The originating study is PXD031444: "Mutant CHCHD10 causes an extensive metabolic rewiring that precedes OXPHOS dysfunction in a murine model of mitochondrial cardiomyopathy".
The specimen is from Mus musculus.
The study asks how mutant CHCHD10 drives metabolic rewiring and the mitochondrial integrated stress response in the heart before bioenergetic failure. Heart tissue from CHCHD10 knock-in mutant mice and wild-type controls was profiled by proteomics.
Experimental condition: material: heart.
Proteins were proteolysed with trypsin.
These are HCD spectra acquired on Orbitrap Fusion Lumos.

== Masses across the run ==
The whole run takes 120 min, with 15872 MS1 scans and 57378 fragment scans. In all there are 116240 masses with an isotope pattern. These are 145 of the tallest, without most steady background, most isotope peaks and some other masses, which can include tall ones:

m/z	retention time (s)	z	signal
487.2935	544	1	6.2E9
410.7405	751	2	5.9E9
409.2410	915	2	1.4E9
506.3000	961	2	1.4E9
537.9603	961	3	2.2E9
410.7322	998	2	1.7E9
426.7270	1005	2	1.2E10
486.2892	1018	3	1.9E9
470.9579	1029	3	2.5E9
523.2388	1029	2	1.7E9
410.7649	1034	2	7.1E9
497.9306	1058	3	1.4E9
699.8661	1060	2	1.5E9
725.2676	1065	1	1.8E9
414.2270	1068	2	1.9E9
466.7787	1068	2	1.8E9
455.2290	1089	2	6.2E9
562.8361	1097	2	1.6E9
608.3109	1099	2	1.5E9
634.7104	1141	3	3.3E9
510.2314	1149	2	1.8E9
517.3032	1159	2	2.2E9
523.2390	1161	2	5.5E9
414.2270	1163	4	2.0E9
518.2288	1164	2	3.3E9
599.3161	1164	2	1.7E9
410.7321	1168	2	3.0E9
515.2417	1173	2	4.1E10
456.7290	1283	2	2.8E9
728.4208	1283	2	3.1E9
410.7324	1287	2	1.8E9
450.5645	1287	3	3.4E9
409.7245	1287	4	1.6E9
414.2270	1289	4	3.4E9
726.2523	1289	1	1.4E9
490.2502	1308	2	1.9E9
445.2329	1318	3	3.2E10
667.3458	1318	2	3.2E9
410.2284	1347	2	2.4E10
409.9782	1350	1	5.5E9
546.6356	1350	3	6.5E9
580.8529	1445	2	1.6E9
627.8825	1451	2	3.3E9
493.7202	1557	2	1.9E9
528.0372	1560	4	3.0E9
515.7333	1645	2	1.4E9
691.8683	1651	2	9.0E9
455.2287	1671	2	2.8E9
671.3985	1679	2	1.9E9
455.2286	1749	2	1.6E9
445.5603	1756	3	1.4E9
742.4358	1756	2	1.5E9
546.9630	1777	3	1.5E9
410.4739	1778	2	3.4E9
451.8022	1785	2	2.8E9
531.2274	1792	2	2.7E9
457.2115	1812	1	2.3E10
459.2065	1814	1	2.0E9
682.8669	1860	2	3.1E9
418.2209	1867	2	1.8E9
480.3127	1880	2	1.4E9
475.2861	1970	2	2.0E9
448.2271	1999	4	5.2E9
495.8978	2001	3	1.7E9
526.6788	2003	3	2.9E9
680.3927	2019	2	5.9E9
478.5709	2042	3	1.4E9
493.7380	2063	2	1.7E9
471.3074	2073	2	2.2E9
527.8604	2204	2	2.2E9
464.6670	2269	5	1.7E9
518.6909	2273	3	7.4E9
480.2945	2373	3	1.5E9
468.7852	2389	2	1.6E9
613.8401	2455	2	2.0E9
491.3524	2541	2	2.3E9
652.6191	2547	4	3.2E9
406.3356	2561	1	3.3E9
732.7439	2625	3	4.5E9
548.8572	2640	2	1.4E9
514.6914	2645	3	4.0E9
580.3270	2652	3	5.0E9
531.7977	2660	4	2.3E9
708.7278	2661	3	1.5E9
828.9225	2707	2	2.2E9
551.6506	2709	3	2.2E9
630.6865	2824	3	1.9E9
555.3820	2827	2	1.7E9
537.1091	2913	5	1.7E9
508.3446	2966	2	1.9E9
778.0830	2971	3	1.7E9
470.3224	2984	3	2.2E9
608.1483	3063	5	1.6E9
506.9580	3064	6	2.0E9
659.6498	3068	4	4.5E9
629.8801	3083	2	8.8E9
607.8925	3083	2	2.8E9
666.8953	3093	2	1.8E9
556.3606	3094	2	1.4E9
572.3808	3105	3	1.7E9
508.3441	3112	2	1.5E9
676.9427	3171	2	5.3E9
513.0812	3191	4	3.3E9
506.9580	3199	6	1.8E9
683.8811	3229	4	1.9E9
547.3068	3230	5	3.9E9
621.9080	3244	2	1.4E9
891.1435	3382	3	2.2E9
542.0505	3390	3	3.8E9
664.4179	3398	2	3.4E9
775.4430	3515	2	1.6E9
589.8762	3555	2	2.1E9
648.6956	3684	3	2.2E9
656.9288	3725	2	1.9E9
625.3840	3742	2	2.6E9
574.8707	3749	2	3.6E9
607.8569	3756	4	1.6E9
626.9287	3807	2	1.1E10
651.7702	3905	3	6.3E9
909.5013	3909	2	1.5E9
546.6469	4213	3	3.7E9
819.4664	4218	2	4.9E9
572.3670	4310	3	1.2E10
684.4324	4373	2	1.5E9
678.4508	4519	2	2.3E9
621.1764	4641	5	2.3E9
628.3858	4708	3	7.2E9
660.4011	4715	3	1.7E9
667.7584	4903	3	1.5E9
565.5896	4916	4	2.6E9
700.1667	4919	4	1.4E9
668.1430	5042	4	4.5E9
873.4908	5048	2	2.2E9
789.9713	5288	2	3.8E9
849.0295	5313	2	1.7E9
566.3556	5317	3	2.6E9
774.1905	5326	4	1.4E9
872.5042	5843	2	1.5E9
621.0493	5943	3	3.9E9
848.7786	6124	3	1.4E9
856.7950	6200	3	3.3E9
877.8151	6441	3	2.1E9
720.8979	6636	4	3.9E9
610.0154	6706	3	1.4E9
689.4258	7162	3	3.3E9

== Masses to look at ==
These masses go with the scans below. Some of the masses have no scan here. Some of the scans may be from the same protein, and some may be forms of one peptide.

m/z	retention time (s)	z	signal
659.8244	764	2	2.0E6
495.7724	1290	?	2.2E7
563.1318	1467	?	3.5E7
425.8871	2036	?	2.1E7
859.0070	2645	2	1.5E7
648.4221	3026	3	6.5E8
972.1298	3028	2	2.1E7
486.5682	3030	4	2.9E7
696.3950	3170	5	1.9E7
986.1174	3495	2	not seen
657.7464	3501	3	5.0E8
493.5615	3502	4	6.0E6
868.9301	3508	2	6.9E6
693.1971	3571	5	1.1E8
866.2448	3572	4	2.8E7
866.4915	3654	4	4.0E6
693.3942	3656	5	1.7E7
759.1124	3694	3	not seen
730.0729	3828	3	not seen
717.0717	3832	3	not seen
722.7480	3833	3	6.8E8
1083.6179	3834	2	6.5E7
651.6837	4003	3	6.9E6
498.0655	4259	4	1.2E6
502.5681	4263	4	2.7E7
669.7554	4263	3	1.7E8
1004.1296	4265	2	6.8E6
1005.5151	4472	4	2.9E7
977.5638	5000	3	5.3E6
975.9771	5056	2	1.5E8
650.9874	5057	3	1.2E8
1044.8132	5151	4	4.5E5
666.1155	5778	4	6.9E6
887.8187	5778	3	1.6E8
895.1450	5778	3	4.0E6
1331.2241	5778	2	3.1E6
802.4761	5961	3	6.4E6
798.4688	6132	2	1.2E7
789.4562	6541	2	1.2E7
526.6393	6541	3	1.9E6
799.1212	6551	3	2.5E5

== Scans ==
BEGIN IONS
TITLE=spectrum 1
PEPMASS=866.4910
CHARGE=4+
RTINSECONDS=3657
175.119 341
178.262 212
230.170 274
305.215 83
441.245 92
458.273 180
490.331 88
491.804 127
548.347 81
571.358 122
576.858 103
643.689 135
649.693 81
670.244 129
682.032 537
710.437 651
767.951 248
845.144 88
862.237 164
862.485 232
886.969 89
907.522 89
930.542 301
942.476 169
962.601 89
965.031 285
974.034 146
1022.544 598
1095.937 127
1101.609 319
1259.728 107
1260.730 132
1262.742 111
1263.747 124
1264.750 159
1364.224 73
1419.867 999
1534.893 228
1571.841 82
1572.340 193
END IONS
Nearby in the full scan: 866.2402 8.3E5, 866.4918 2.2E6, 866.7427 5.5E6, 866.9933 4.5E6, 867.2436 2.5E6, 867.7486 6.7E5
Top hit: (+304.21)-K(+304.21)MNLGVGAYRDDN(+0.98)GK(+304.21)PYVLPSVR
Confidence: highly likely
From: Aspartate aminotransferase, mitochondrial (Got2, P05202)
Assigned peaks: y1 = 175.119, tag ion = 305.215, y4-NH3 = 441.245, y4 = 458.273, internal-GK(+304.21) = 490.331, b3^2 = 491.804, b4^2 = 548.347, y5 = 571.358, b5^2 = 576.858, b12^3 = 643.689, b13^3 = 682.032, y10^2 = 710.437, y11^2 = 767.951, b15^3 = 845.144, p-NH3^4 = 862.237, p-NH3^4 iso1 = 862.485, b11^2 = 907.522, y8 = 930.542, b12^2 = 965.031, b13^2 = 1022.544, y10 = 1419.867, y11 = 1534.893

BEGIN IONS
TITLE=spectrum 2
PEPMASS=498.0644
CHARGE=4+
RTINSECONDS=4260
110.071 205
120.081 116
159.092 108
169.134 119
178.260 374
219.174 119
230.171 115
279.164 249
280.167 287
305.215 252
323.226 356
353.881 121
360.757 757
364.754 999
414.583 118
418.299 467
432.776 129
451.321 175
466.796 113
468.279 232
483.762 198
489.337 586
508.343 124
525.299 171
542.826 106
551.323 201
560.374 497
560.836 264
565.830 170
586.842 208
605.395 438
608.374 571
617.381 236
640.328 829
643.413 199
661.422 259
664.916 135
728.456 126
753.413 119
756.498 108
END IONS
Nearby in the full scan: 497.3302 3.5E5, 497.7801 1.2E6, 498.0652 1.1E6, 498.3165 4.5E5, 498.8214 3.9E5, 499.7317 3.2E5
Top hit: (+304.21)-IAATILT(-18.01)SPDLRK(+304.21)
Confidence: less likely
Runners-up: (+304.21)-IAATILTS(-18.01)PDLRK(+304.21), less likely; (+304.21)-IAAT(-18.01)ILTSPDLRK(+304.21), less likely
The doubt is over which residue is modified.
From: Aspartate aminotransferase, mitochondrial (Got2, P05202), if the peptide is right
Assigned peaks (top candidate): tag ion = 305.215, y3^2 = 360.757, b1 = 418.299, y1 = 451.321, y5^2 = 466.796, b2 = 489.337, y7-H2O^2 = 542.826, b3 = 560.374, y8^2 = 608.374, b4-H2O = 643.413, b4 = 661.422, y9^2 = 664.916, b5-H2O = 756.498

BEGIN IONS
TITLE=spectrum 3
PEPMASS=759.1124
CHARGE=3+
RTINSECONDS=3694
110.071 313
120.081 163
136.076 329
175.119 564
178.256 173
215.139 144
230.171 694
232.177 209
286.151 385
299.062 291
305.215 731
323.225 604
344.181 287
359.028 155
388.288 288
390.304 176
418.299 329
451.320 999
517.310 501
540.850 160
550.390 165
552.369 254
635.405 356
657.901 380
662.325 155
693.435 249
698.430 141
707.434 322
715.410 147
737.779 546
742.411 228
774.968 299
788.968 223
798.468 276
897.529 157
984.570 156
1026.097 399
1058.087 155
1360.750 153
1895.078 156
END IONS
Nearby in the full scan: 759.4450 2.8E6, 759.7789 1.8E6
Top hit: (+304.21)-LTK(+304.21)EFSVYM(+15.99)TK(+304.21)
Confidence: almost certain
From: Aspartate aminotransferase, mitochondrial (Got2, P05202)
Assigned peaks: immonium F = 120.081, immonium Y = 136.076, tag ion = 305.215, a1 = 390.304, b1 = 418.299, y1 = 451.320, b4^2 = 540.850, y2 = 552.369, y3-CH4SO = 635.405, b6^2 = 657.901, b7-H2O^2 = 698.430, b7^2 = 707.434, p-CH4SO^3 = 737.779, b8^2 = 788.968, y4-CH4SO = 798.468, y6-CH4SO = 984.570

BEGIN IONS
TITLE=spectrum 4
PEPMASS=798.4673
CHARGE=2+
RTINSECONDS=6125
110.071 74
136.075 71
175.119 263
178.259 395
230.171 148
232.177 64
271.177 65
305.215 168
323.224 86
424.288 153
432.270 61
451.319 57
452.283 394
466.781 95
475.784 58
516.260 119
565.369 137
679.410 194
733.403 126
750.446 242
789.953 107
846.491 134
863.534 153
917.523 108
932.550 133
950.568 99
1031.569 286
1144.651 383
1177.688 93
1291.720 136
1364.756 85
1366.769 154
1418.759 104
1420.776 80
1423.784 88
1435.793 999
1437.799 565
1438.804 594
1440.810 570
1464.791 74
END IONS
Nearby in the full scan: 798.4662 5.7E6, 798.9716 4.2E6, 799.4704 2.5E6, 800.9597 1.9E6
Top hit: (+304.21)-FLNALSLNMIR
Confidence: almost certain
From: 3-hydroxyisobutyryl-CoA hydrolase, mitochondrial (Hibch, Q8QZS1)
Assigned peaks: y1 = 175.119, y2-NH3 = 271.177, tag ion = 305.215, a1 = 424.288, b1 = 452.283, y4-NH3 = 516.260, b2 = 565.369, b3 = 679.410, y6 = 733.403, b4 = 750.446, p-NH3^2 = 789.953, y7 = 846.491, b5 = 863.534, y8 = 917.523, b6-H2O = 932.550, b6 = 950.568, y9 = 1031.569, y10 = 1144.651, b8 = 1177.688

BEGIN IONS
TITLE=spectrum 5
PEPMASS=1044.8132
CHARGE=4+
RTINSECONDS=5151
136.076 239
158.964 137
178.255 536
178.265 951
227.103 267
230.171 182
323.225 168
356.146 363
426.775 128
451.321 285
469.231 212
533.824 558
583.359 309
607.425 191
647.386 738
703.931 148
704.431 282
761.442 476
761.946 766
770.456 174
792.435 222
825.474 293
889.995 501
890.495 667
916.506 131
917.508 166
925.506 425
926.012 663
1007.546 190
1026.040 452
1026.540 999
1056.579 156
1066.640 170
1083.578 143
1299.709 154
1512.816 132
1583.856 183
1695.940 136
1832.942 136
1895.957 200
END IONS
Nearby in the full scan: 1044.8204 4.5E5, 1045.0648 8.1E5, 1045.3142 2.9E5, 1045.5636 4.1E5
Top hit: (+304.21)-K(+304.21)DVDVQIDQEAYLPEEIAGGVEIYNGDRK(+304.21)
Confidence: almost certain
From: V-type proton ATPase subunit E 1 (Atp6v1e1, P50518)
Assigned peaks: immonium Y = 136.076, internal-PE = 227.103, internal-PEE = 356.146, b2^2 = 426.775, y1 = 451.321, internal-LPEE = 469.231, b4^2 = 533.824, b5^2 = 583.359, y2 = 607.425, b6^2 = 647.386, b7^2 = 703.931, b8^2 = 761.442, b8^2 iso1 = 761.946, b9^2 = 825.474, b10^2 = 889.995, b10^2 iso1 = 890.495, b11-H2O^2 = 916.506, b11^2 = 925.506, b11^2 iso1 = 926.012, y16^2 = 1026.040, y16^2 iso1 = 1026.540, y6 = 1056.579, b4 = 1066.640, y13 = 1695.940

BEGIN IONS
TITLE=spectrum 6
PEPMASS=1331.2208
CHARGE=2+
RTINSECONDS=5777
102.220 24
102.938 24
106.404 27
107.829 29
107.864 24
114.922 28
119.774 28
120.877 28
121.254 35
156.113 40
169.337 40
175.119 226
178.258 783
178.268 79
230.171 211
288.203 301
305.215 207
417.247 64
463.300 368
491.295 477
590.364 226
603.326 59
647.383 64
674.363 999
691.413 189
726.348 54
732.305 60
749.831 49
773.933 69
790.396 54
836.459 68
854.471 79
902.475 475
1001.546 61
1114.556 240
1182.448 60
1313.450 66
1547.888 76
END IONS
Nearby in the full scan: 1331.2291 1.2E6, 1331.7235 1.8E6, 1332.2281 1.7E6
Top hit: (+304.21)-WVTYFNK(+304.21)PDIDAWELR
Confidence: almost certain
From: Cytochrome c oxidase subunit 5A, mitochondrial (Cox5a, P12787)
Assigned peaks: y1 = 175.119, y2 = 288.203, tag ion = 305.215, y3 = 417.247, a1 = 463.300, b1 = 491.295, b2 = 590.364, y4 = 603.326, y5 = 674.363, b3 = 691.413, y10^2 = 773.933, b4-H2O = 836.459, b4 = 854.471, y7 = 902.475, b5 = 1001.546, y9 = 1114.556, b7 = 1547.888

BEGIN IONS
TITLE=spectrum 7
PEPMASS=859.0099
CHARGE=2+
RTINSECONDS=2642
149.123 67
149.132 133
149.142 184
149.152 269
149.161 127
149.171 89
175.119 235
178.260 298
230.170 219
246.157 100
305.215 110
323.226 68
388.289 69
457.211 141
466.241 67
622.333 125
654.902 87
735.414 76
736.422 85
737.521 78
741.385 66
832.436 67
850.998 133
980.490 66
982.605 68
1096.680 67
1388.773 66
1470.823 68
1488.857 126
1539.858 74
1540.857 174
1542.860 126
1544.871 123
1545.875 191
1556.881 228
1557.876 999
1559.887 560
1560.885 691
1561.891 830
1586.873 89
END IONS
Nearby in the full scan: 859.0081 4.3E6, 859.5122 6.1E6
Top hit: (+304.21)-K(+304.21)MNLGVGAYR
Confidence: highly likely
From: Aspartate aminotransferase, mitochondrial (Got2, P05202)
Assigned peaks: y1 = 175.119, tag ion = 305.215, y4 = 466.241, y6 = 622.333, b7^2 = 654.902, y7 = 735.414, b1 = 737.521, y8-NH3 = 832.436, y9 = 980.490, b3 = 982.605

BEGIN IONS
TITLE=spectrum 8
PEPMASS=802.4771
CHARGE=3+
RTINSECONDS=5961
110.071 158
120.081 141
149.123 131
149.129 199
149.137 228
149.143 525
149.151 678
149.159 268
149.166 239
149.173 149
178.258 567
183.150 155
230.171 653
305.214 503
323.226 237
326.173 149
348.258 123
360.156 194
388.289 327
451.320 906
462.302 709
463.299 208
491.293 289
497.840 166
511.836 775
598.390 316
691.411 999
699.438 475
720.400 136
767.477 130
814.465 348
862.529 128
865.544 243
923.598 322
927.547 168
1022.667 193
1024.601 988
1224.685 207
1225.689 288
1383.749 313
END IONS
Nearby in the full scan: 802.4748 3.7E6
Top hit: (+304.21)-WK(+304.21)VPFDPLDTFK(+304.21)
Confidence: almost certain
From: Serine protease inhibitor A3N (Serpina3n, Q91WP6)
Assigned peaks: immonium F = 120.081, tag ion = 305.214, internal-DPL = 326.173, internal-PFD = 360.156, y1 = 451.320, b2^2 = 462.302, a1 = 463.299, b1 = 491.293, b3^2 = 511.836, y2 = 598.390, b6^2 = 691.411, y3 = 699.438, y4 = 814.465, b2 = 923.598, y5 = 927.547, b3 = 1022.667, y6 = 1024.601, y9 = 1383.749

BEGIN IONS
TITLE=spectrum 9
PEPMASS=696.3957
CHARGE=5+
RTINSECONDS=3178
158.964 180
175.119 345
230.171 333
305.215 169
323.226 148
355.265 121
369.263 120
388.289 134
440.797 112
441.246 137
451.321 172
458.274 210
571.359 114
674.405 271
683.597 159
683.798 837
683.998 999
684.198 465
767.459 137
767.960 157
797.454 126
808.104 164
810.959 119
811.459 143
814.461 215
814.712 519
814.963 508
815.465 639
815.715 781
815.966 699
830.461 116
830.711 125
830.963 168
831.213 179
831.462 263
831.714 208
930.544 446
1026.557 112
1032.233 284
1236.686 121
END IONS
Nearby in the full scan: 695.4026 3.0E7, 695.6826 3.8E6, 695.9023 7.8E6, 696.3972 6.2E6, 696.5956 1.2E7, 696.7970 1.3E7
Against scan 1, this peptide measures about 15.01 Da heavier. The peaks in common include scan 1's y1, y4, y5 and y8.
Top hit: (+304.21)-K(+304.21)M(+15.99)NLGVGAYRDDNGK(+304.21)PYVLPSVR
Confidence: highly likely
From: Aspartate aminotransferase, mitochondrial (Got2, P05202)
Assigned peaks: y1 = 175.119, tag ion = 305.215, b1^2 = 369.263, y4-NH3 = 441.246, y4 = 458.274, y5 = 571.359, p-CH4SO^5 = 683.597, y11^2 = 767.459, y11^2 iso1 = 767.960, y12-H2O^2 = 815.966, y8 = 930.544

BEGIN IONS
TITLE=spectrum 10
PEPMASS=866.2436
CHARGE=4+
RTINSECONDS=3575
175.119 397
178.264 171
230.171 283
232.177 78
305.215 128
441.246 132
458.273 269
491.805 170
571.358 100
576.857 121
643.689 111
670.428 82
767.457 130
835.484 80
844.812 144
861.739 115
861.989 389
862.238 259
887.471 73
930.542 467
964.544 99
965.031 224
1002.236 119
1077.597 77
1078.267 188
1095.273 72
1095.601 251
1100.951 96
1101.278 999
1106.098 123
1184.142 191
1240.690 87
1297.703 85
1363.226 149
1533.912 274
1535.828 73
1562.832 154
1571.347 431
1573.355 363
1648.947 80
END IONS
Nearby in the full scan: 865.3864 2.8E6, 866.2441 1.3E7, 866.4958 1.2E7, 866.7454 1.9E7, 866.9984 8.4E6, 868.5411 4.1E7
Relative to scan 1, this peptide measures about 0.99 Da lighter. The peaks in common include scan 1's b3^2, b5^2, b12^2, b12^3, y1, y4, y5 and y8. Shifted by that mass, divided by the ion's charge: scan 1's b15^3 to 844.812, y11 to 1533.912, y11^2 to 767.457.
Top hit: (+304.21)-K(+304.21)MNLGVGAYRDDNGK(+304.21)PYVLPSVR
Confidence: almost certain
From: Aspartate aminotransferase, mitochondrial (Got2, P05202)
Assigned peaks: y1 = 175.119, tag ion = 305.215, y4-NH3 = 441.246, y4 = 458.273, b3^2 = 491.805, y5 = 571.358, b5^2 = 576.857, b12^3 = 643.689, y6 = 670.428, y11^2 = 767.457, b15^3 = 844.812, p-H2O^4 = 861.739, p-NH3^4 = 861.989, p-NH3^4 iso1 = 862.238, y8 = 930.542, b18^3 = 964.544, b12^2 = 965.031, b19^3 = 1002.236, y16^2 = 1077.597, y17^2 = 1106.098, y19^2 = 1184.142, y20^2 = 1240.690, y21^2 = 1297.703, y22^2 = 1363.226, y11 = 1533.912, y12 = 1648.947

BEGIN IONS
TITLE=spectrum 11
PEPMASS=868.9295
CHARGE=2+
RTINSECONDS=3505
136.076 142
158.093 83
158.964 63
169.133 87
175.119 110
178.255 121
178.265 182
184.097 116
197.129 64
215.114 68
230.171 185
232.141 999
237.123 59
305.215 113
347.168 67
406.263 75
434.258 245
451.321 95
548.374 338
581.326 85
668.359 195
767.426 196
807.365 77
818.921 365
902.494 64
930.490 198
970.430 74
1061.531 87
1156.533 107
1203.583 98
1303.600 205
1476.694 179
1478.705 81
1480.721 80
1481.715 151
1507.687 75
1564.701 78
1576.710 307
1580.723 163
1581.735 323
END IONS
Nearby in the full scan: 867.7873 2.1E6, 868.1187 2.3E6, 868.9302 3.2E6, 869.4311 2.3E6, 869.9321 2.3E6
Top hit: (+304.21)-EFSVYMTK(+100.02)DGR
Confidence: highly likely
From: Aspartate aminotransferase, mitochondrial (Got2, P05202)
Assigned peaks: immonium Y = 136.076, y1-NH3 = 158.093, y1 = 175.119, y2-NH3 = 215.114, y2 = 232.141, tag ion = 305.215, y3 = 347.168, a1 = 406.263, b1 = 434.258, b2 = 581.326, b3 = 668.359, b4 = 767.426, y6 = 807.365, a5 = 902.494, b5 = 930.490, y7 = 970.430, b6 = 1061.531, y9 = 1156.533, y10 = 1303.600

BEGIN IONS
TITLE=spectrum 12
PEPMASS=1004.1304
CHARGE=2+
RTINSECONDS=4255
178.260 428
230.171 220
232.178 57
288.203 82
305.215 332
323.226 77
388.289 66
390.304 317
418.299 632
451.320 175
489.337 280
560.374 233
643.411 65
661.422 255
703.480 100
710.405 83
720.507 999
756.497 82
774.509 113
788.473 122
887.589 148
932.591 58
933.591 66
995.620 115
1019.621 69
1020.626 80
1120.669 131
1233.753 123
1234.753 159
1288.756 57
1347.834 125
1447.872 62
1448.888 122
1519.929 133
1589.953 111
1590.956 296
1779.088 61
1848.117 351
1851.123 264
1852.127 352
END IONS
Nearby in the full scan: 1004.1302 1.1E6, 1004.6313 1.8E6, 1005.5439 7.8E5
Top hit: (+304.21)-IAATILTSPDLRK(+304.21)
Confidence: almost certain
From: Aspartate aminotransferase, mitochondrial (Got2, P05202)
Assigned peaks: tag ion = 305.215, a1 = 390.304, b1 = 418.299, y1 = 451.320, b2 = 489.337, b3 = 560.374, b4-H2O = 643.411, b4 = 661.422, y3-NH3 = 703.480, y3 = 720.507, b5-H2O = 756.497, b5 = 774.509, b6 = 887.589, y5 = 932.591, y5 iso1 = 933.591, p-NH3^2 = 995.620, y6 = 1019.621, y6 iso1 = 1020.626, y7 = 1120.669, y8 = 1233.753, y8 iso1 = 1234.753, y10 = 1447.872, y12 = 1589.953

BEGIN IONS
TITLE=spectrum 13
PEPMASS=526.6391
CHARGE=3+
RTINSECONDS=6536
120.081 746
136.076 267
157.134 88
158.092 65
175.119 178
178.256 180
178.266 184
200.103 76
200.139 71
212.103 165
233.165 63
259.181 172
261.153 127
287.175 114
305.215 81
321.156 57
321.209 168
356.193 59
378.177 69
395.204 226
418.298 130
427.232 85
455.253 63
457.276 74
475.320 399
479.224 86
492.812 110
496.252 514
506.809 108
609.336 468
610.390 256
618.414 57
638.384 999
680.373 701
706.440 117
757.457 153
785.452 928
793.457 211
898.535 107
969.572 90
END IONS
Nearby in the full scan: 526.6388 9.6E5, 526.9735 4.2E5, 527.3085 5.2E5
Top hit: (+304.21)-LGYFLALTGYR
Confidence: almost certain
From: 3-hydroxyisobutyryl-CoA hydrolase, mitochondrial (Hibch, Q8QZS1)
Assigned peaks: immonium F = 120.081, immonium Y = 136.076, y1-NH3 = 158.092, y1 = 175.119, tag ion = 305.215, y2-NH3 = 321.156, y3-NH3 = 378.177, y3 = 395.204, b1 = 418.298, b2 = 475.320, y4-NH3 = 479.224, y4 = 496.252, y5 = 609.336, a3 = 610.390, b3 = 638.384, y6 = 680.373, a4 = 757.457, b4 = 785.452, y7 = 793.457, b5 = 898.535, b6 = 969.572

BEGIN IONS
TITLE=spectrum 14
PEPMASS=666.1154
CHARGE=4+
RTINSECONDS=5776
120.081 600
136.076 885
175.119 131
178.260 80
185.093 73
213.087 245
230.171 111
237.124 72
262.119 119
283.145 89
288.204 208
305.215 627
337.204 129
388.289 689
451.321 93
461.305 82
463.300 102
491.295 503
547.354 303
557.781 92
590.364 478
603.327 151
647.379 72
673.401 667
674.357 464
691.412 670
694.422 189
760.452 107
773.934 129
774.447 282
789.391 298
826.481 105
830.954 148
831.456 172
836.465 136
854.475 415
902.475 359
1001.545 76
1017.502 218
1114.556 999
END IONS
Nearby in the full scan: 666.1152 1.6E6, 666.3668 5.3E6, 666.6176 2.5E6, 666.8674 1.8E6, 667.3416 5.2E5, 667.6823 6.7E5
Same neutral mass as scan 6, at another charge and at about the same time. Recurring here: scan 6's b5, y1, y2, y4, y5, y7, y9 and y10^2.
Top hit: (+304.21)-WVTYFNK(+304.21)PDIDAWELR
Confidence: almost certain
From: Cytochrome c oxidase subunit 5A, mitochondrial (Cox5a, P12787)
Assigned peaks: immonium F = 120.081, immonium Y = 136.076, y1 = 175.119, internal-PD-CO = 185.093, internal-PD = 213.087, internal-FN = 262.119, y2 = 288.204, tag ion = 305.215, a1 = 463.300, b1 = 491.295, internal-NK(+304.21) = 547.354, y9^2 = 557.781, b2 = 590.364, y4 = 603.327, b3-H2O = 673.401, y5 = 674.357, b3 = 691.412, internal-FNK(+304.21) = 694.422, y10^2 = 773.934, b7^2 = 774.447, y6 = 789.391, a4 = 826.481, y11^2 = 830.954, y11^2 iso1 = 831.456, b4-H2O = 836.465, b4 = 854.475, y7 = 902.475, b5 = 1001.545, y8 = 1017.502, y9 = 1114.556

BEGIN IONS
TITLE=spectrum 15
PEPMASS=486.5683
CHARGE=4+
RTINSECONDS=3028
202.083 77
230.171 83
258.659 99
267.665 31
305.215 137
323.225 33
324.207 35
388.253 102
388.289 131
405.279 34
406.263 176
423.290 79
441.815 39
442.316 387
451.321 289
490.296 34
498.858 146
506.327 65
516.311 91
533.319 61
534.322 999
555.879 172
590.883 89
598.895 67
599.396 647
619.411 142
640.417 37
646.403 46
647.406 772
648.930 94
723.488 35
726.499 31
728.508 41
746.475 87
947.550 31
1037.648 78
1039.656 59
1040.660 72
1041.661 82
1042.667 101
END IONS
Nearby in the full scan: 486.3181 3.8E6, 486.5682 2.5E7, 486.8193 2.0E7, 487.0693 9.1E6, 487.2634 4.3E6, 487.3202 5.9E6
Top hit: (+304.21)-TQLVSNLK(+304.21)K(+304.21)
Confidence: almost certain
From: Aspartate aminotransferase, mitochondrial (Got2, P05202)
Assigned peaks: internal-SN = 202.083, tag ion = 305.215, b1 = 406.263, y2^2 = 442.316, y1 = 451.321, y3^2 = 498.858, a2 = 506.327, b2-H2O = 516.311, b2 = 534.322, y4^2 = 555.879, y5-NH3^2 = 590.883, y5^2 = 599.396, a3 = 619.411, y6-NH3^2 = 640.417, b3 = 647.406, y6^2 = 648.930, b4 = 746.475, b6 = 947.550

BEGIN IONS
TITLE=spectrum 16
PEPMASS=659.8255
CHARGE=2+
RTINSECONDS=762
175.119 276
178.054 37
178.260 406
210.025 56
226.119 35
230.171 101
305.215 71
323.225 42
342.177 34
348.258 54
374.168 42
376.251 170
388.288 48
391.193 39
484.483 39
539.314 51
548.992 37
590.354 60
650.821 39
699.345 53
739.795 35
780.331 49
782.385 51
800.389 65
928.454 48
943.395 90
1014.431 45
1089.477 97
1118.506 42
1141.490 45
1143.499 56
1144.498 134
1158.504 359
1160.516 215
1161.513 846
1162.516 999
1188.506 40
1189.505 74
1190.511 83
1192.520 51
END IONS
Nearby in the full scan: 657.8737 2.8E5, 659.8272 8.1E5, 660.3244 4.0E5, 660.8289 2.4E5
Top hit: (+304.21)-AYC(+57.02)TQSER
Confidence: almost certain
From: GDH/6PGL endoplasmic bifunctional protein (H6pd, Q8CFX1)
Assigned peaks: y1 = 175.119, tag ion = 305.215, a1 = 348.258, y3-NH3 = 374.168, b1 = 376.251, y3 = 391.193, b2 = 539.314, p-H2O^2 = 650.821, b3 = 699.345, y6 = 780.331, b4-H2O = 782.385, b4 = 800.389, b5 = 928.454, y7 = 943.395

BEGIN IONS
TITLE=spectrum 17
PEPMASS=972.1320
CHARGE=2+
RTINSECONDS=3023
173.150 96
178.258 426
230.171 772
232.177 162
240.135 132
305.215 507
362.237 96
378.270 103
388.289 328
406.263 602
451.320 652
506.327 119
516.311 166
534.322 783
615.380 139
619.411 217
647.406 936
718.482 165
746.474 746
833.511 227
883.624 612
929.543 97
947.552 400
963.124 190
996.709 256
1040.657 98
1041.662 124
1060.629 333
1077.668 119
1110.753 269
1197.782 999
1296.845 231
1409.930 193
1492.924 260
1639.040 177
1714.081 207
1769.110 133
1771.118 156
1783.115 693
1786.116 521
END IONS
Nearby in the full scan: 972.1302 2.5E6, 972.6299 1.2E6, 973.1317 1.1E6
The same neutral mass as scan 15, in a different charge state and at about the same time. Recurring here: scan 15's b1, b2, b3, b4, b6 and y1.
Top hit: (+304.21)-TQLVSNLK(+304.21)K(+304.21)
Confidence: almost certain
From: Aspartate aminotransferase, mitochondrial (Got2, P05202)
Assigned peaks: tag ion = 305.215, a1 = 378.270, b1 = 406.263, y1 = 451.320, a2 = 506.327, b2-H2O = 516.311, b2 = 534.322, a3 = 619.411, b3 = 647.406, a4 = 718.482, b4 = 746.474, b5 = 833.511, y2 = 883.624, b6-H2O = 929.543, b6 = 947.552, p-H2O^2 = 963.124, y3 = 996.709, b7 = 1060.629, y4 = 1110.753, y5 = 1197.782, y6 = 1296.845, y7 = 1409.930, b8 = 1492.924

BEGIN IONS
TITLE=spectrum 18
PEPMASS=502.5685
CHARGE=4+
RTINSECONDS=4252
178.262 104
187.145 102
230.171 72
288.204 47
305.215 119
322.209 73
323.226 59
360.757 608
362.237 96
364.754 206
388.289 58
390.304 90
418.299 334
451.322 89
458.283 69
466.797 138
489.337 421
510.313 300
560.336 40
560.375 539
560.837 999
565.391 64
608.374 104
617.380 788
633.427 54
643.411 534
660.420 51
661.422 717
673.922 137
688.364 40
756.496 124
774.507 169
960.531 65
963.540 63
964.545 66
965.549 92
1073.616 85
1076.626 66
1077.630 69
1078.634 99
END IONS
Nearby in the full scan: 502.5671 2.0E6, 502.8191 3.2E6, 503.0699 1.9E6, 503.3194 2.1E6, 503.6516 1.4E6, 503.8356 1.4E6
Same neutral mass as scan 12, at another charge and at about the same time. Shared peaks include scan 12's b1, b2, b3, b4, b5 and y1.
Top hit: (+304.21)-IAATILTSPDLRK(+304.21)
Confidence: almost certain
From: Aspartate aminotransferase, mitochondrial (Got2, P05202)
Assigned peaks: tag ion = 305.215, y3^2 = 360.757, a1 = 390.304, b1 = 418.299, y1 = 451.322, y5-NH3^2 = 458.283, y5^2 = 466.797, b2 = 489.337, y6^2 = 510.313, b3 = 560.375, y7^2 = 560.837, y8-H2O^2 = 608.374, y8^2 = 617.380, a4 = 633.427, b4-H2O = 643.411, b4 = 661.422, y9^2 = 673.922, b5-H2O = 756.496, b5 = 774.507

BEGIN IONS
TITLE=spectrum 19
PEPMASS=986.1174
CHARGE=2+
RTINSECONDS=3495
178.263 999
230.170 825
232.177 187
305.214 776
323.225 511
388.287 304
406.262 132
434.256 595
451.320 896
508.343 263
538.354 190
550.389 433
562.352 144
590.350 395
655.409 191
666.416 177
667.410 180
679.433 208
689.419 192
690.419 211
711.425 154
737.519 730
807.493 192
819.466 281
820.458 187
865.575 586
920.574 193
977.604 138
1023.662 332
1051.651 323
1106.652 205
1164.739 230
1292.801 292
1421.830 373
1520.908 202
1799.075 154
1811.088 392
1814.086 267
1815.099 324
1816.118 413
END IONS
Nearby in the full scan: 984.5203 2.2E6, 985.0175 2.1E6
Top hit: (+304.21)-K(+304.21)QWLQEVK(+304.21)
Confidence: almost certain
From: Aspartate aminotransferase, mitochondrial (Got2, P05202)
Assigned peaks: tag ion = 305.214, y1 = 451.320, y2 = 550.389, y3 = 679.433, b6^2 = 711.425, b1 = 737.519, y4 = 807.493, b2 = 865.575, y5 = 920.574, p-NH3^2 = 977.604, a3 = 1023.662, b3 = 1051.651, y6 = 1106.652, b4 = 1164.739, b5 = 1292.801, b6 = 1421.830, b7 = 1520.908

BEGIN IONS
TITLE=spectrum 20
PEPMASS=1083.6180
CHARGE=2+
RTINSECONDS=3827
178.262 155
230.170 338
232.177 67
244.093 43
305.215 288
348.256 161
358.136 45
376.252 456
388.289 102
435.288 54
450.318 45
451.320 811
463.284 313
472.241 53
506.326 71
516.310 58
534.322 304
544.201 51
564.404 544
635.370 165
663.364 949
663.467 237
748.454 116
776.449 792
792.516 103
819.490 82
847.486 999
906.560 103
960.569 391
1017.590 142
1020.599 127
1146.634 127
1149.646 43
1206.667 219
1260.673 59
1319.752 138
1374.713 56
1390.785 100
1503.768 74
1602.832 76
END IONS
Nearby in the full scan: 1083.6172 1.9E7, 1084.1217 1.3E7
Top hit: (+304.21)-ASAELALGENNEVLK(+304.21)
Confidence: almost certain
From: Aspartate aminotransferase, mitochondrial (Got2, P05202)
Assigned peaks: internal-EN = 244.093, tag ion = 305.215, a1 = 348.256, internal-ENN = 358.136, b1 = 376.252, a2 = 435.288, y1 = 451.320, b2 = 463.284, a3 = 506.326, b3-H2O = 516.310, b3 = 534.322, y2 = 564.404, a4 = 635.370, b4 = 663.364, y3 = 663.467, a5 = 748.454, b5 = 776.449, y4 = 792.516, a6 = 819.490, b6 = 847.486, y5 = 906.560, b7 = 960.569, b8 = 1017.590, y6 = 1020.599, b9 = 1146.634, y7 = 1149.646, y8 = 1206.667, b10 = 1260.673, y9 = 1319.752, b11 = 1374.713, y10 = 1390.785, b12 = 1503.768, b13 = 1602.832

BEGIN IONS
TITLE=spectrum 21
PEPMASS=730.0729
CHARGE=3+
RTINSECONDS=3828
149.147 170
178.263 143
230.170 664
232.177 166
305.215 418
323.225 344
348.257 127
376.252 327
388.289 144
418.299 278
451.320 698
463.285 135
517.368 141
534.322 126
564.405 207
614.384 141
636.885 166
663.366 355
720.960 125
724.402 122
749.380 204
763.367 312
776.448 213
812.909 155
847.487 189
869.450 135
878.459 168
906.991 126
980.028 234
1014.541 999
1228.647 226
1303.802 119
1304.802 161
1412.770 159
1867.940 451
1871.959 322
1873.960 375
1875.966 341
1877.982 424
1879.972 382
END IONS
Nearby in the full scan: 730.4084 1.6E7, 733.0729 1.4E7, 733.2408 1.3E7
Compared with scan 20, the neutral mass is about 21.98 Da heavier. Recurring here: that scan's b1, b2, b3, b4, b5, b6, y1 and y2. Moved by the same mass: scan 20's y8 to 1228.647, y10 to 1412.770.
Top hit: (+304.21)-ASAELALGENNEVLK(+304.21) and a sodium ion in place of a proton (+21.982 Da), position not fixed by the fragments
Confidence: highly likely
From: Aspartate aminotransferase, mitochondrial (Got2, P05202)
Assigned peaks: tag ion = 305.215, a1 = 348.257, b1 = 376.252, y1 = 451.320, b2 = 463.285, b3 = 534.322, y2 = 564.405, b4 = 663.366, p-NH3^3 = 724.402, b5 = 776.448, b6 = 847.487, y14^2 = 906.991, y8 = 1228.647, y10 = 1412.770

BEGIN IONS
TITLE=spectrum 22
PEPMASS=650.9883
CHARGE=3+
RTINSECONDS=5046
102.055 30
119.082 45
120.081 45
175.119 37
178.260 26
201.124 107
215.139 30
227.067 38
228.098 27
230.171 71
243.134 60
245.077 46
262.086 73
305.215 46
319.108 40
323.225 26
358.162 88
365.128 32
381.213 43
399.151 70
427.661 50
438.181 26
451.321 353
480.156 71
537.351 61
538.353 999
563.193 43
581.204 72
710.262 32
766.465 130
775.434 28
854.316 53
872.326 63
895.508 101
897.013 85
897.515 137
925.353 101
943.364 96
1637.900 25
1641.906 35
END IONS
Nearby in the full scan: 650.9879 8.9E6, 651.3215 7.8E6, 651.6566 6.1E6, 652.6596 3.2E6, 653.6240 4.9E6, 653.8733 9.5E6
Top hit: TC(+57.02)GFDFSGALEDISK(+304.21)
Confidence: almost certain
From: Aspartate aminotransferase, mitochondrial (Got2, P05202)
Assigned peaks: immonium E = 102.055, immonium F = 120.081, internal-IS = 201.124, internal-LE-CO = 215.139, internal-ED-H2O = 227.067, internal-LE = 243.134, internal-ED = 245.077, b2 = 262.086, tag ion = 305.215, b3 = 319.108, internal-LED = 358.162, internal-C(+57.02)GF = 365.128, y1 = 451.321, internal-C(+57.02)GFD = 480.156, y2 = 538.353, b5-H2O = 563.193, b5 = 581.204, b6-H2O = 710.262, y4 = 766.465, b8-H2O = 854.316, b8 = 872.326, y5 = 895.508, b9-H2O = 925.353, b9 = 943.364

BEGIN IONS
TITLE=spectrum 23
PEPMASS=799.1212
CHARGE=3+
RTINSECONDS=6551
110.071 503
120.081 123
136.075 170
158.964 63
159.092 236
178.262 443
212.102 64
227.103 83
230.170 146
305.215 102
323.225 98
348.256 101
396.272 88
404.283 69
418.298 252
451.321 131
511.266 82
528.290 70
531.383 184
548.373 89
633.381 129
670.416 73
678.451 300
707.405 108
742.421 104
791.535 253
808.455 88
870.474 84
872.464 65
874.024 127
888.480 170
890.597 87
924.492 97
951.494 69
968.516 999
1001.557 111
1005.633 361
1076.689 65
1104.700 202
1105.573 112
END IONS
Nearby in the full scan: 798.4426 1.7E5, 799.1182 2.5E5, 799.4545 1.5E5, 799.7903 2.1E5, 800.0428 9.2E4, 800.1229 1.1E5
Top hit: (+304.21)-LIFIVDVWHPELTPQQR
Confidence: almost certain
From: Aspartyl/asparaginyl beta-hydroxylase (Asph, Q8BSY0)
Assigned peaks: immonium H = 110.071, immonium F = 120.081, immonium W = 159.092, internal-PE = 227.103, tag ion = 305.215, b1 = 418.298, y4-NH3 = 511.266, y4 = 528.290, b2 = 531.383, b3 = 678.451, y6 = 742.421, b4 = 791.535, b5 = 890.597, y8-NH3 = 951.494, y8 = 968.516, b6 = 1005.633, b7 = 1104.700, y9 = 1105.573

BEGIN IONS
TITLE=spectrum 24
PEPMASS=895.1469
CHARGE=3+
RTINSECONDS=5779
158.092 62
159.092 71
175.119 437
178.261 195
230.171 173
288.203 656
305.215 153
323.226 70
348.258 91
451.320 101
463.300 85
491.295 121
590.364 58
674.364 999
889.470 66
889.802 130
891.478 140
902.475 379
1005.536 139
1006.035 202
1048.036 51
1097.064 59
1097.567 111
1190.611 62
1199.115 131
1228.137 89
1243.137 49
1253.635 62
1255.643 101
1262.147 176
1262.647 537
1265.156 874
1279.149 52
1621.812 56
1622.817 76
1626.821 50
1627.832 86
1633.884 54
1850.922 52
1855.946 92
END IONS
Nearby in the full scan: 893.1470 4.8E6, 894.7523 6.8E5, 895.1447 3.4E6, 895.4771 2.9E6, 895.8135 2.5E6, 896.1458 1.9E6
Top hit: (+304.21)-WVTYFNK(+304.21)PDIDAWELR with a sodium ion in place of a proton (+21.982 Da) (unlocalised)
Confidence: about even
From: Cytochrome c oxidase subunit 5A, mitochondrial (Cox5a, P12787), if the peptide is right
Assigned peaks: y1-NH3 = 158.092, immonium W = 159.092, y1 = 175.119, y2 = 288.203, tag ion = 305.215, a1 = 463.300, b1 = 491.295, b2 = 590.364, y5 = 674.364, p-NH3^3 = 889.470, p-NH3^3 iso1 = 889.802, b9^2 = 891.478, y7 = 902.475, b11^2 = 1005.536, b11^2 iso1 = 1006.035, y15^2 = 1097.064, b6-H2O = 1097.567

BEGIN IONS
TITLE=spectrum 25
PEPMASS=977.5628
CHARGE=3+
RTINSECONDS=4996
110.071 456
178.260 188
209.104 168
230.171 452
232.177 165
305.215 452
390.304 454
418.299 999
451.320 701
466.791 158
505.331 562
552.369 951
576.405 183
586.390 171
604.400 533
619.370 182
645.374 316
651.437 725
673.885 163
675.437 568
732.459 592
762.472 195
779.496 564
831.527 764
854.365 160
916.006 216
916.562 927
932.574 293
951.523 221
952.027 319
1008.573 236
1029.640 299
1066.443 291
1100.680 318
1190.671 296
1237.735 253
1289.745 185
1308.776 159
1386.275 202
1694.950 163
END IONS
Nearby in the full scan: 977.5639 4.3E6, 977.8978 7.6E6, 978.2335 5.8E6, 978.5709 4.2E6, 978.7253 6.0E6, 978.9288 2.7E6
Top hit: (+304.21)-ISVAGVTSGNVGYLAHAIHQVTK(+304.21)
Confidence: almost certain
From: Aspartate aminotransferase, mitochondrial (Got2, P05202)
Assigned peaks: immonium H = 110.071, internal-AH = 209.104, tag ion = 305.215, a1 = 390.304, b1 = 418.299, y1 = 451.320, b2 = 505.331, y2 = 552.369, a3 = 576.405, b3-H2O = 586.390, b3 = 604.400, y8^2 = 619.370, y3 = 651.437, b4 = 675.437, b5 = 732.459, y4-NH3 = 762.472, y4 = 779.496, b6 = 831.527, b16^2 = 916.006, y5 = 916.562, b7 = 932.574, b17^2 = 951.523, b17^2 iso1 = 952.027, y6 = 1029.640, y7 = 1100.680, b10 = 1190.671, y8 = 1237.735, b11 = 1289.745, y9 = 1308.776

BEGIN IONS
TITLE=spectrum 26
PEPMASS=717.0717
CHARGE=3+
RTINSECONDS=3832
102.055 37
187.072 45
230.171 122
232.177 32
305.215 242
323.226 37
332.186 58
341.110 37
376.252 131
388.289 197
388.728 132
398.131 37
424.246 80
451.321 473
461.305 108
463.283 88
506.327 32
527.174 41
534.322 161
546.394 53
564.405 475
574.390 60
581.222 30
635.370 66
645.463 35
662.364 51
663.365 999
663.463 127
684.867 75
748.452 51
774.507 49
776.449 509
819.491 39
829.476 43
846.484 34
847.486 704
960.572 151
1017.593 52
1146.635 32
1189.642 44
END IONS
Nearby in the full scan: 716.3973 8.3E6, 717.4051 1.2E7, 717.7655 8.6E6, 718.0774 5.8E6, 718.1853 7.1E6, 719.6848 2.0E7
Top hit: (+304.21)-ASAELALGENN(-17.03)EVLK(+304.21)
Confidence: less likely
Runners-up: (+304.21)-ASAELALGEN(-17.03)NEVLK(+304.21), less likely
The doubt is over which residue is modified.
From: Aspartate aminotransferase, mitochondrial (Got2, P05202), if the peptide is right
Assigned peaks (top candidate): immonium E = 102.055, internal-GE = 187.072, tag ion = 305.215, internal-ENN(-17.03) = 341.110, b1 = 376.252, internal-GENN(-17.03) = 398.131, y1 = 451.321, b2 = 463.283, a3 = 506.327, b3 = 534.322, y2-H2O = 546.394, y2 = 564.405, a4 = 635.370, y3-H2O = 645.463, b4 = 663.365, a5 = 748.452, y4-H2O = 774.507, b5 = 776.449, a6 = 819.491, b6-H2O = 829.476, b6 = 847.486, b7 = 960.572, b8 = 1017.593, b9 = 1146.635, y8 = 1189.642

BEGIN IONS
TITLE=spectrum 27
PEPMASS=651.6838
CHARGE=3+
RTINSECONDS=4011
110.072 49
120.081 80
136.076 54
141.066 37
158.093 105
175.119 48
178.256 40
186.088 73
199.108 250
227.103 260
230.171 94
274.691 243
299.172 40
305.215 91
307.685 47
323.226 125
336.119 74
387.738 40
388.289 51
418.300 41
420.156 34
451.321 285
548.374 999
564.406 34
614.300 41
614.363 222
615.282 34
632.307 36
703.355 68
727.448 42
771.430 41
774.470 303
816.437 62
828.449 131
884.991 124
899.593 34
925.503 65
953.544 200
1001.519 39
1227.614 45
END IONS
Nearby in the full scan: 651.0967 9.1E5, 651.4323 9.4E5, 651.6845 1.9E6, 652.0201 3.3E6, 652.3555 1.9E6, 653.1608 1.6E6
Top hit: GM(+15.99)NTLVGYDLVPEPK(+304.21)
Confidence: more likely than not
From: Cytochrome c oxidase subunit 5A, mitochondrial (Cox5a, P12787), if the peptide is right
Assigned peaks: immonium Y = 136.076, b2-CH4SO = 141.066, internal-PE-CO = 199.108, internal-PE = 227.103, y2^2 = 274.691, tag ion = 305.215, internal-GYD = 336.119, y4^2 = 387.738, b4 = 420.156, y1 = 451.321, y2 = 548.374, b6-H2O = 614.300, b6-NH3 = 615.282, b6 = 632.307, y4 = 774.470

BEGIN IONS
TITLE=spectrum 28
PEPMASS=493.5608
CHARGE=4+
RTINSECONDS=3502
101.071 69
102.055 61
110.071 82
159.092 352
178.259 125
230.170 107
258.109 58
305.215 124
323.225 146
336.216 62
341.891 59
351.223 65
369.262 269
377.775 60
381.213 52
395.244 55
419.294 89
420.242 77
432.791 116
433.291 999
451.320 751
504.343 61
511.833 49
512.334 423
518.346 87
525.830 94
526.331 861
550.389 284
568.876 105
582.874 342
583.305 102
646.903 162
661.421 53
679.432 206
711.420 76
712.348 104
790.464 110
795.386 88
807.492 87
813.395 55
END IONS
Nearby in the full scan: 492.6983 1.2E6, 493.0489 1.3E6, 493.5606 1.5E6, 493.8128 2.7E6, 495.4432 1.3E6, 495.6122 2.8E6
The same neutral mass as scan 19, at another charge and at about the same time. Shared peaks include scan 19's b6^2, y1, y2, y3 and y4.
Top hit: (+304.21)-K(+304.21)QWLQEVK(+304.21)
Confidence: almost certain
From: Aspartate aminotransferase, mitochondrial (Got2, P05202)
Assigned peaks: immonium Q = 101.071, immonium E = 102.055, immonium W = 159.092, internal-QE = 258.109, tag ion = 305.215, b1^2 = 369.262, y4-H2O^2 = 395.244, b2^2 = 433.291, y1 = 451.320, b3^2 = 526.331, y2 = 550.389, b4^2 = 582.874, b5^2 = 646.903, y3-H2O = 661.421, y3 = 679.432, b6^2 = 711.420, y4-NH3 = 790.464, y4 = 807.492

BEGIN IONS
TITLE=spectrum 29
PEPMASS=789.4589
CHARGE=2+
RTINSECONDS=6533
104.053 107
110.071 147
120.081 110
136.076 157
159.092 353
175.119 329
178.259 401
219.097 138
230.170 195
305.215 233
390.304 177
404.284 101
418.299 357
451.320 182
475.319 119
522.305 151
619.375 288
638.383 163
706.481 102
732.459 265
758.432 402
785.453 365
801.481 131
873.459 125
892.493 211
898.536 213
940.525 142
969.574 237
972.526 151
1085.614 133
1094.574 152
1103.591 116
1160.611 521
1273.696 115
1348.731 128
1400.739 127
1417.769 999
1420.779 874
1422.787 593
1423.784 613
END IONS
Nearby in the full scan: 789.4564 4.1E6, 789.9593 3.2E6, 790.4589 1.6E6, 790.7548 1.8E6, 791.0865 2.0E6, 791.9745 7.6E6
Same neutral mass as scan 13, in a different charge state and at about the same time. Recurring here: that scan's b1, b2, b3, b4, b5, b6 and y1.
Top hit: (+304.21)-LGYFLALTGYR
Confidence: almost certain
From: 3-hydroxyisobutyryl-CoA hydrolase, mitochondrial (Hibch, Q8QZS1)
Assigned peaks: immonium F = 120.081, immonium Y = 136.076, y1 = 175.119, tag ion = 305.215, a1 = 390.304, b1 = 418.299, b2 = 475.319, b3 = 638.383, b4 = 785.453, b5 = 898.536, y8 = 940.525, b6 = 969.574, y9 = 1103.591, y10 = 1160.611

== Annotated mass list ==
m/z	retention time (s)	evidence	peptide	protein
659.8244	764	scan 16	(+304.21)-AYC(+57.02)TQSER	H6pd
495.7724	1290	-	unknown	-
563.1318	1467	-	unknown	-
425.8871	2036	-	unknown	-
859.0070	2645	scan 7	(+304.21)-K(+304.21)MNLGVGAYR	Got2
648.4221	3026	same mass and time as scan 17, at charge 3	(+304.21)-TQLVSNLK(+304.21)K(+304.21)	Got2
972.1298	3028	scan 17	(+304.21)-TQLVSNLK(+304.21)K(+304.21)	Got2
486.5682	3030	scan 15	(+304.21)-TQLVSNLK(+304.21)K(+304.21)	Got2
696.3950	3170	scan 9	(+304.21)-K(+304.21)M(+15.99)NLGVGAYRDDNGK(+304.21)PYVLPSVR	Got2
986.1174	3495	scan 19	(+304.21)-K(+304.21)QWLQEVK(+304.21)	Got2
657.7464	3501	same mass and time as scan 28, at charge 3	(+304.21)-K(+304.21)QWLQEVK(+304.21)	Got2
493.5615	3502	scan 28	(+304.21)-K(+304.21)QWLQEVK(+304.21)	Got2
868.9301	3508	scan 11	(+304.21)-EFSVYMTK(+100.02)DGR	Got2
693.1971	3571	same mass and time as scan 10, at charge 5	(+304.21)-K(+304.21)MNLGVGAYRDDNGK(+304.21)PYVLPSVR	Got2
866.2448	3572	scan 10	(+304.21)-K(+304.21)MNLGVGAYRDDNGK(+304.21)PYVLPSVR	Got2
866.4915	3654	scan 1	(+304.21)-K(+304.21)MNLGVGAYRDDN(+0.98)GK(+304.21)PYVLPSVR	Got2
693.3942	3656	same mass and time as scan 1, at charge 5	(+304.21)-K(+304.21)MNLGVGAYRDDN(+0.98)GK(+304.21)PYVLPSVR	Got2
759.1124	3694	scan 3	(+304.21)-LTK(+304.21)EFSVYM(+15.99)TK(+304.21)	Got2
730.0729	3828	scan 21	(+304.21)-ASAELALGENNEVLK(+304.21), carrying a sodium ion in place of a proton (+21.982 Da) at an undetermined site	Got2
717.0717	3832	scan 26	(+304.21)-ASAELALGENN(-17.03)EVLK(+304.21) (only a guess)	Got2, if the peptide is right
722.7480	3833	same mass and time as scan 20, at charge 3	(+304.21)-ASAELALGENNEVLK(+304.21)	Got2
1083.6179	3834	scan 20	(+304.21)-ASAELALGENNEVLK(+304.21)	Got2
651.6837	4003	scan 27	GM(+15.99)NTLVGYDLVPEPK(+304.21) (uncertain)	Cox5a, if the peptide is right
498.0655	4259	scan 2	(+304.21)-IAATILT(-18.01)SPDLRK(+304.21) (only a guess)	Got2, if the peptide is right
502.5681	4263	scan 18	(+304.21)-IAATILTSPDLRK(+304.21)	Got2
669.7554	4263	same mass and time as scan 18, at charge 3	(+304.21)-IAATILTSPDLRK(+304.21)	Got2
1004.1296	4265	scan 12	(+304.21)-IAATILTSPDLRK(+304.21)	Got2
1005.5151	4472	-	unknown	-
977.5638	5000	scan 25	(+304.21)-ISVAGVTSGNVGYLAHAIHQVTK(+304.21)	Got2
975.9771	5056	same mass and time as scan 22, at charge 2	TC(+57.02)GFDFSGALEDISK(+304.21)	Got2
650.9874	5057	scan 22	TC(+57.02)GFDFSGALEDISK(+304.21)	Got2
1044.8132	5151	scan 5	(+304.21)-K(+304.21)DVDVQIDQEAYLPEEIAGGVEIYNGDRK(+304.21)	Atp6v1e1
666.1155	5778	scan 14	(+304.21)-WVTYFNK(+304.21)PDIDAWELR	Cox5a
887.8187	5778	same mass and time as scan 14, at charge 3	(+304.21)-WVTYFNK(+304.21)PDIDAWELR	Cox5a
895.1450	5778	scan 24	(+304.21)-WVTYFNK(+304.21)PDIDAWELR, carrying a sodium ion in place of a proton (+21.982 Da) at an undetermined site (only a guess)	Cox5a, if the peptide is right
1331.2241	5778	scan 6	(+304.21)-WVTYFNK(+304.21)PDIDAWELR	Cox5a
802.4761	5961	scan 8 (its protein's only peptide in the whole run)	(+304.21)-WK(+304.21)VPFDPLDTFK(+304.21)	Serpina3n (rests on one peptide)
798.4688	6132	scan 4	(+304.21)-FLNALSLNMIR	Hibch
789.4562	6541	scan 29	(+304.21)-LGYFLALTGYR	Hibch
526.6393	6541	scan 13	(+304.21)-LGYFLALTGYR	Hibch
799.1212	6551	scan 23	(+304.21)-LIFIVDVWHPELTPQQR	Asph

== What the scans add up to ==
- Scans 1, 3, 7, 9, 10, 11, 12, 15, 17, 18, 19, 20, 21, 22, 25 and 28: 10 peptides of Aspartate aminotransferase, mitochondrial (Got2, P05202). These scans cover residues 59-81, 108-122, 186-200, 326-345, 356-364 and 394-430 of its 430 residues. Scans 2 and 26 may belong here too.
- Scans 4, 13 and 29: 2 peptides of 3-hydroxyisobutyryl-CoA hydrolase, mitochondrial (Hibch, Q8QZS1). These scans cover residues 55-65 and 190-200 of its 385 residues.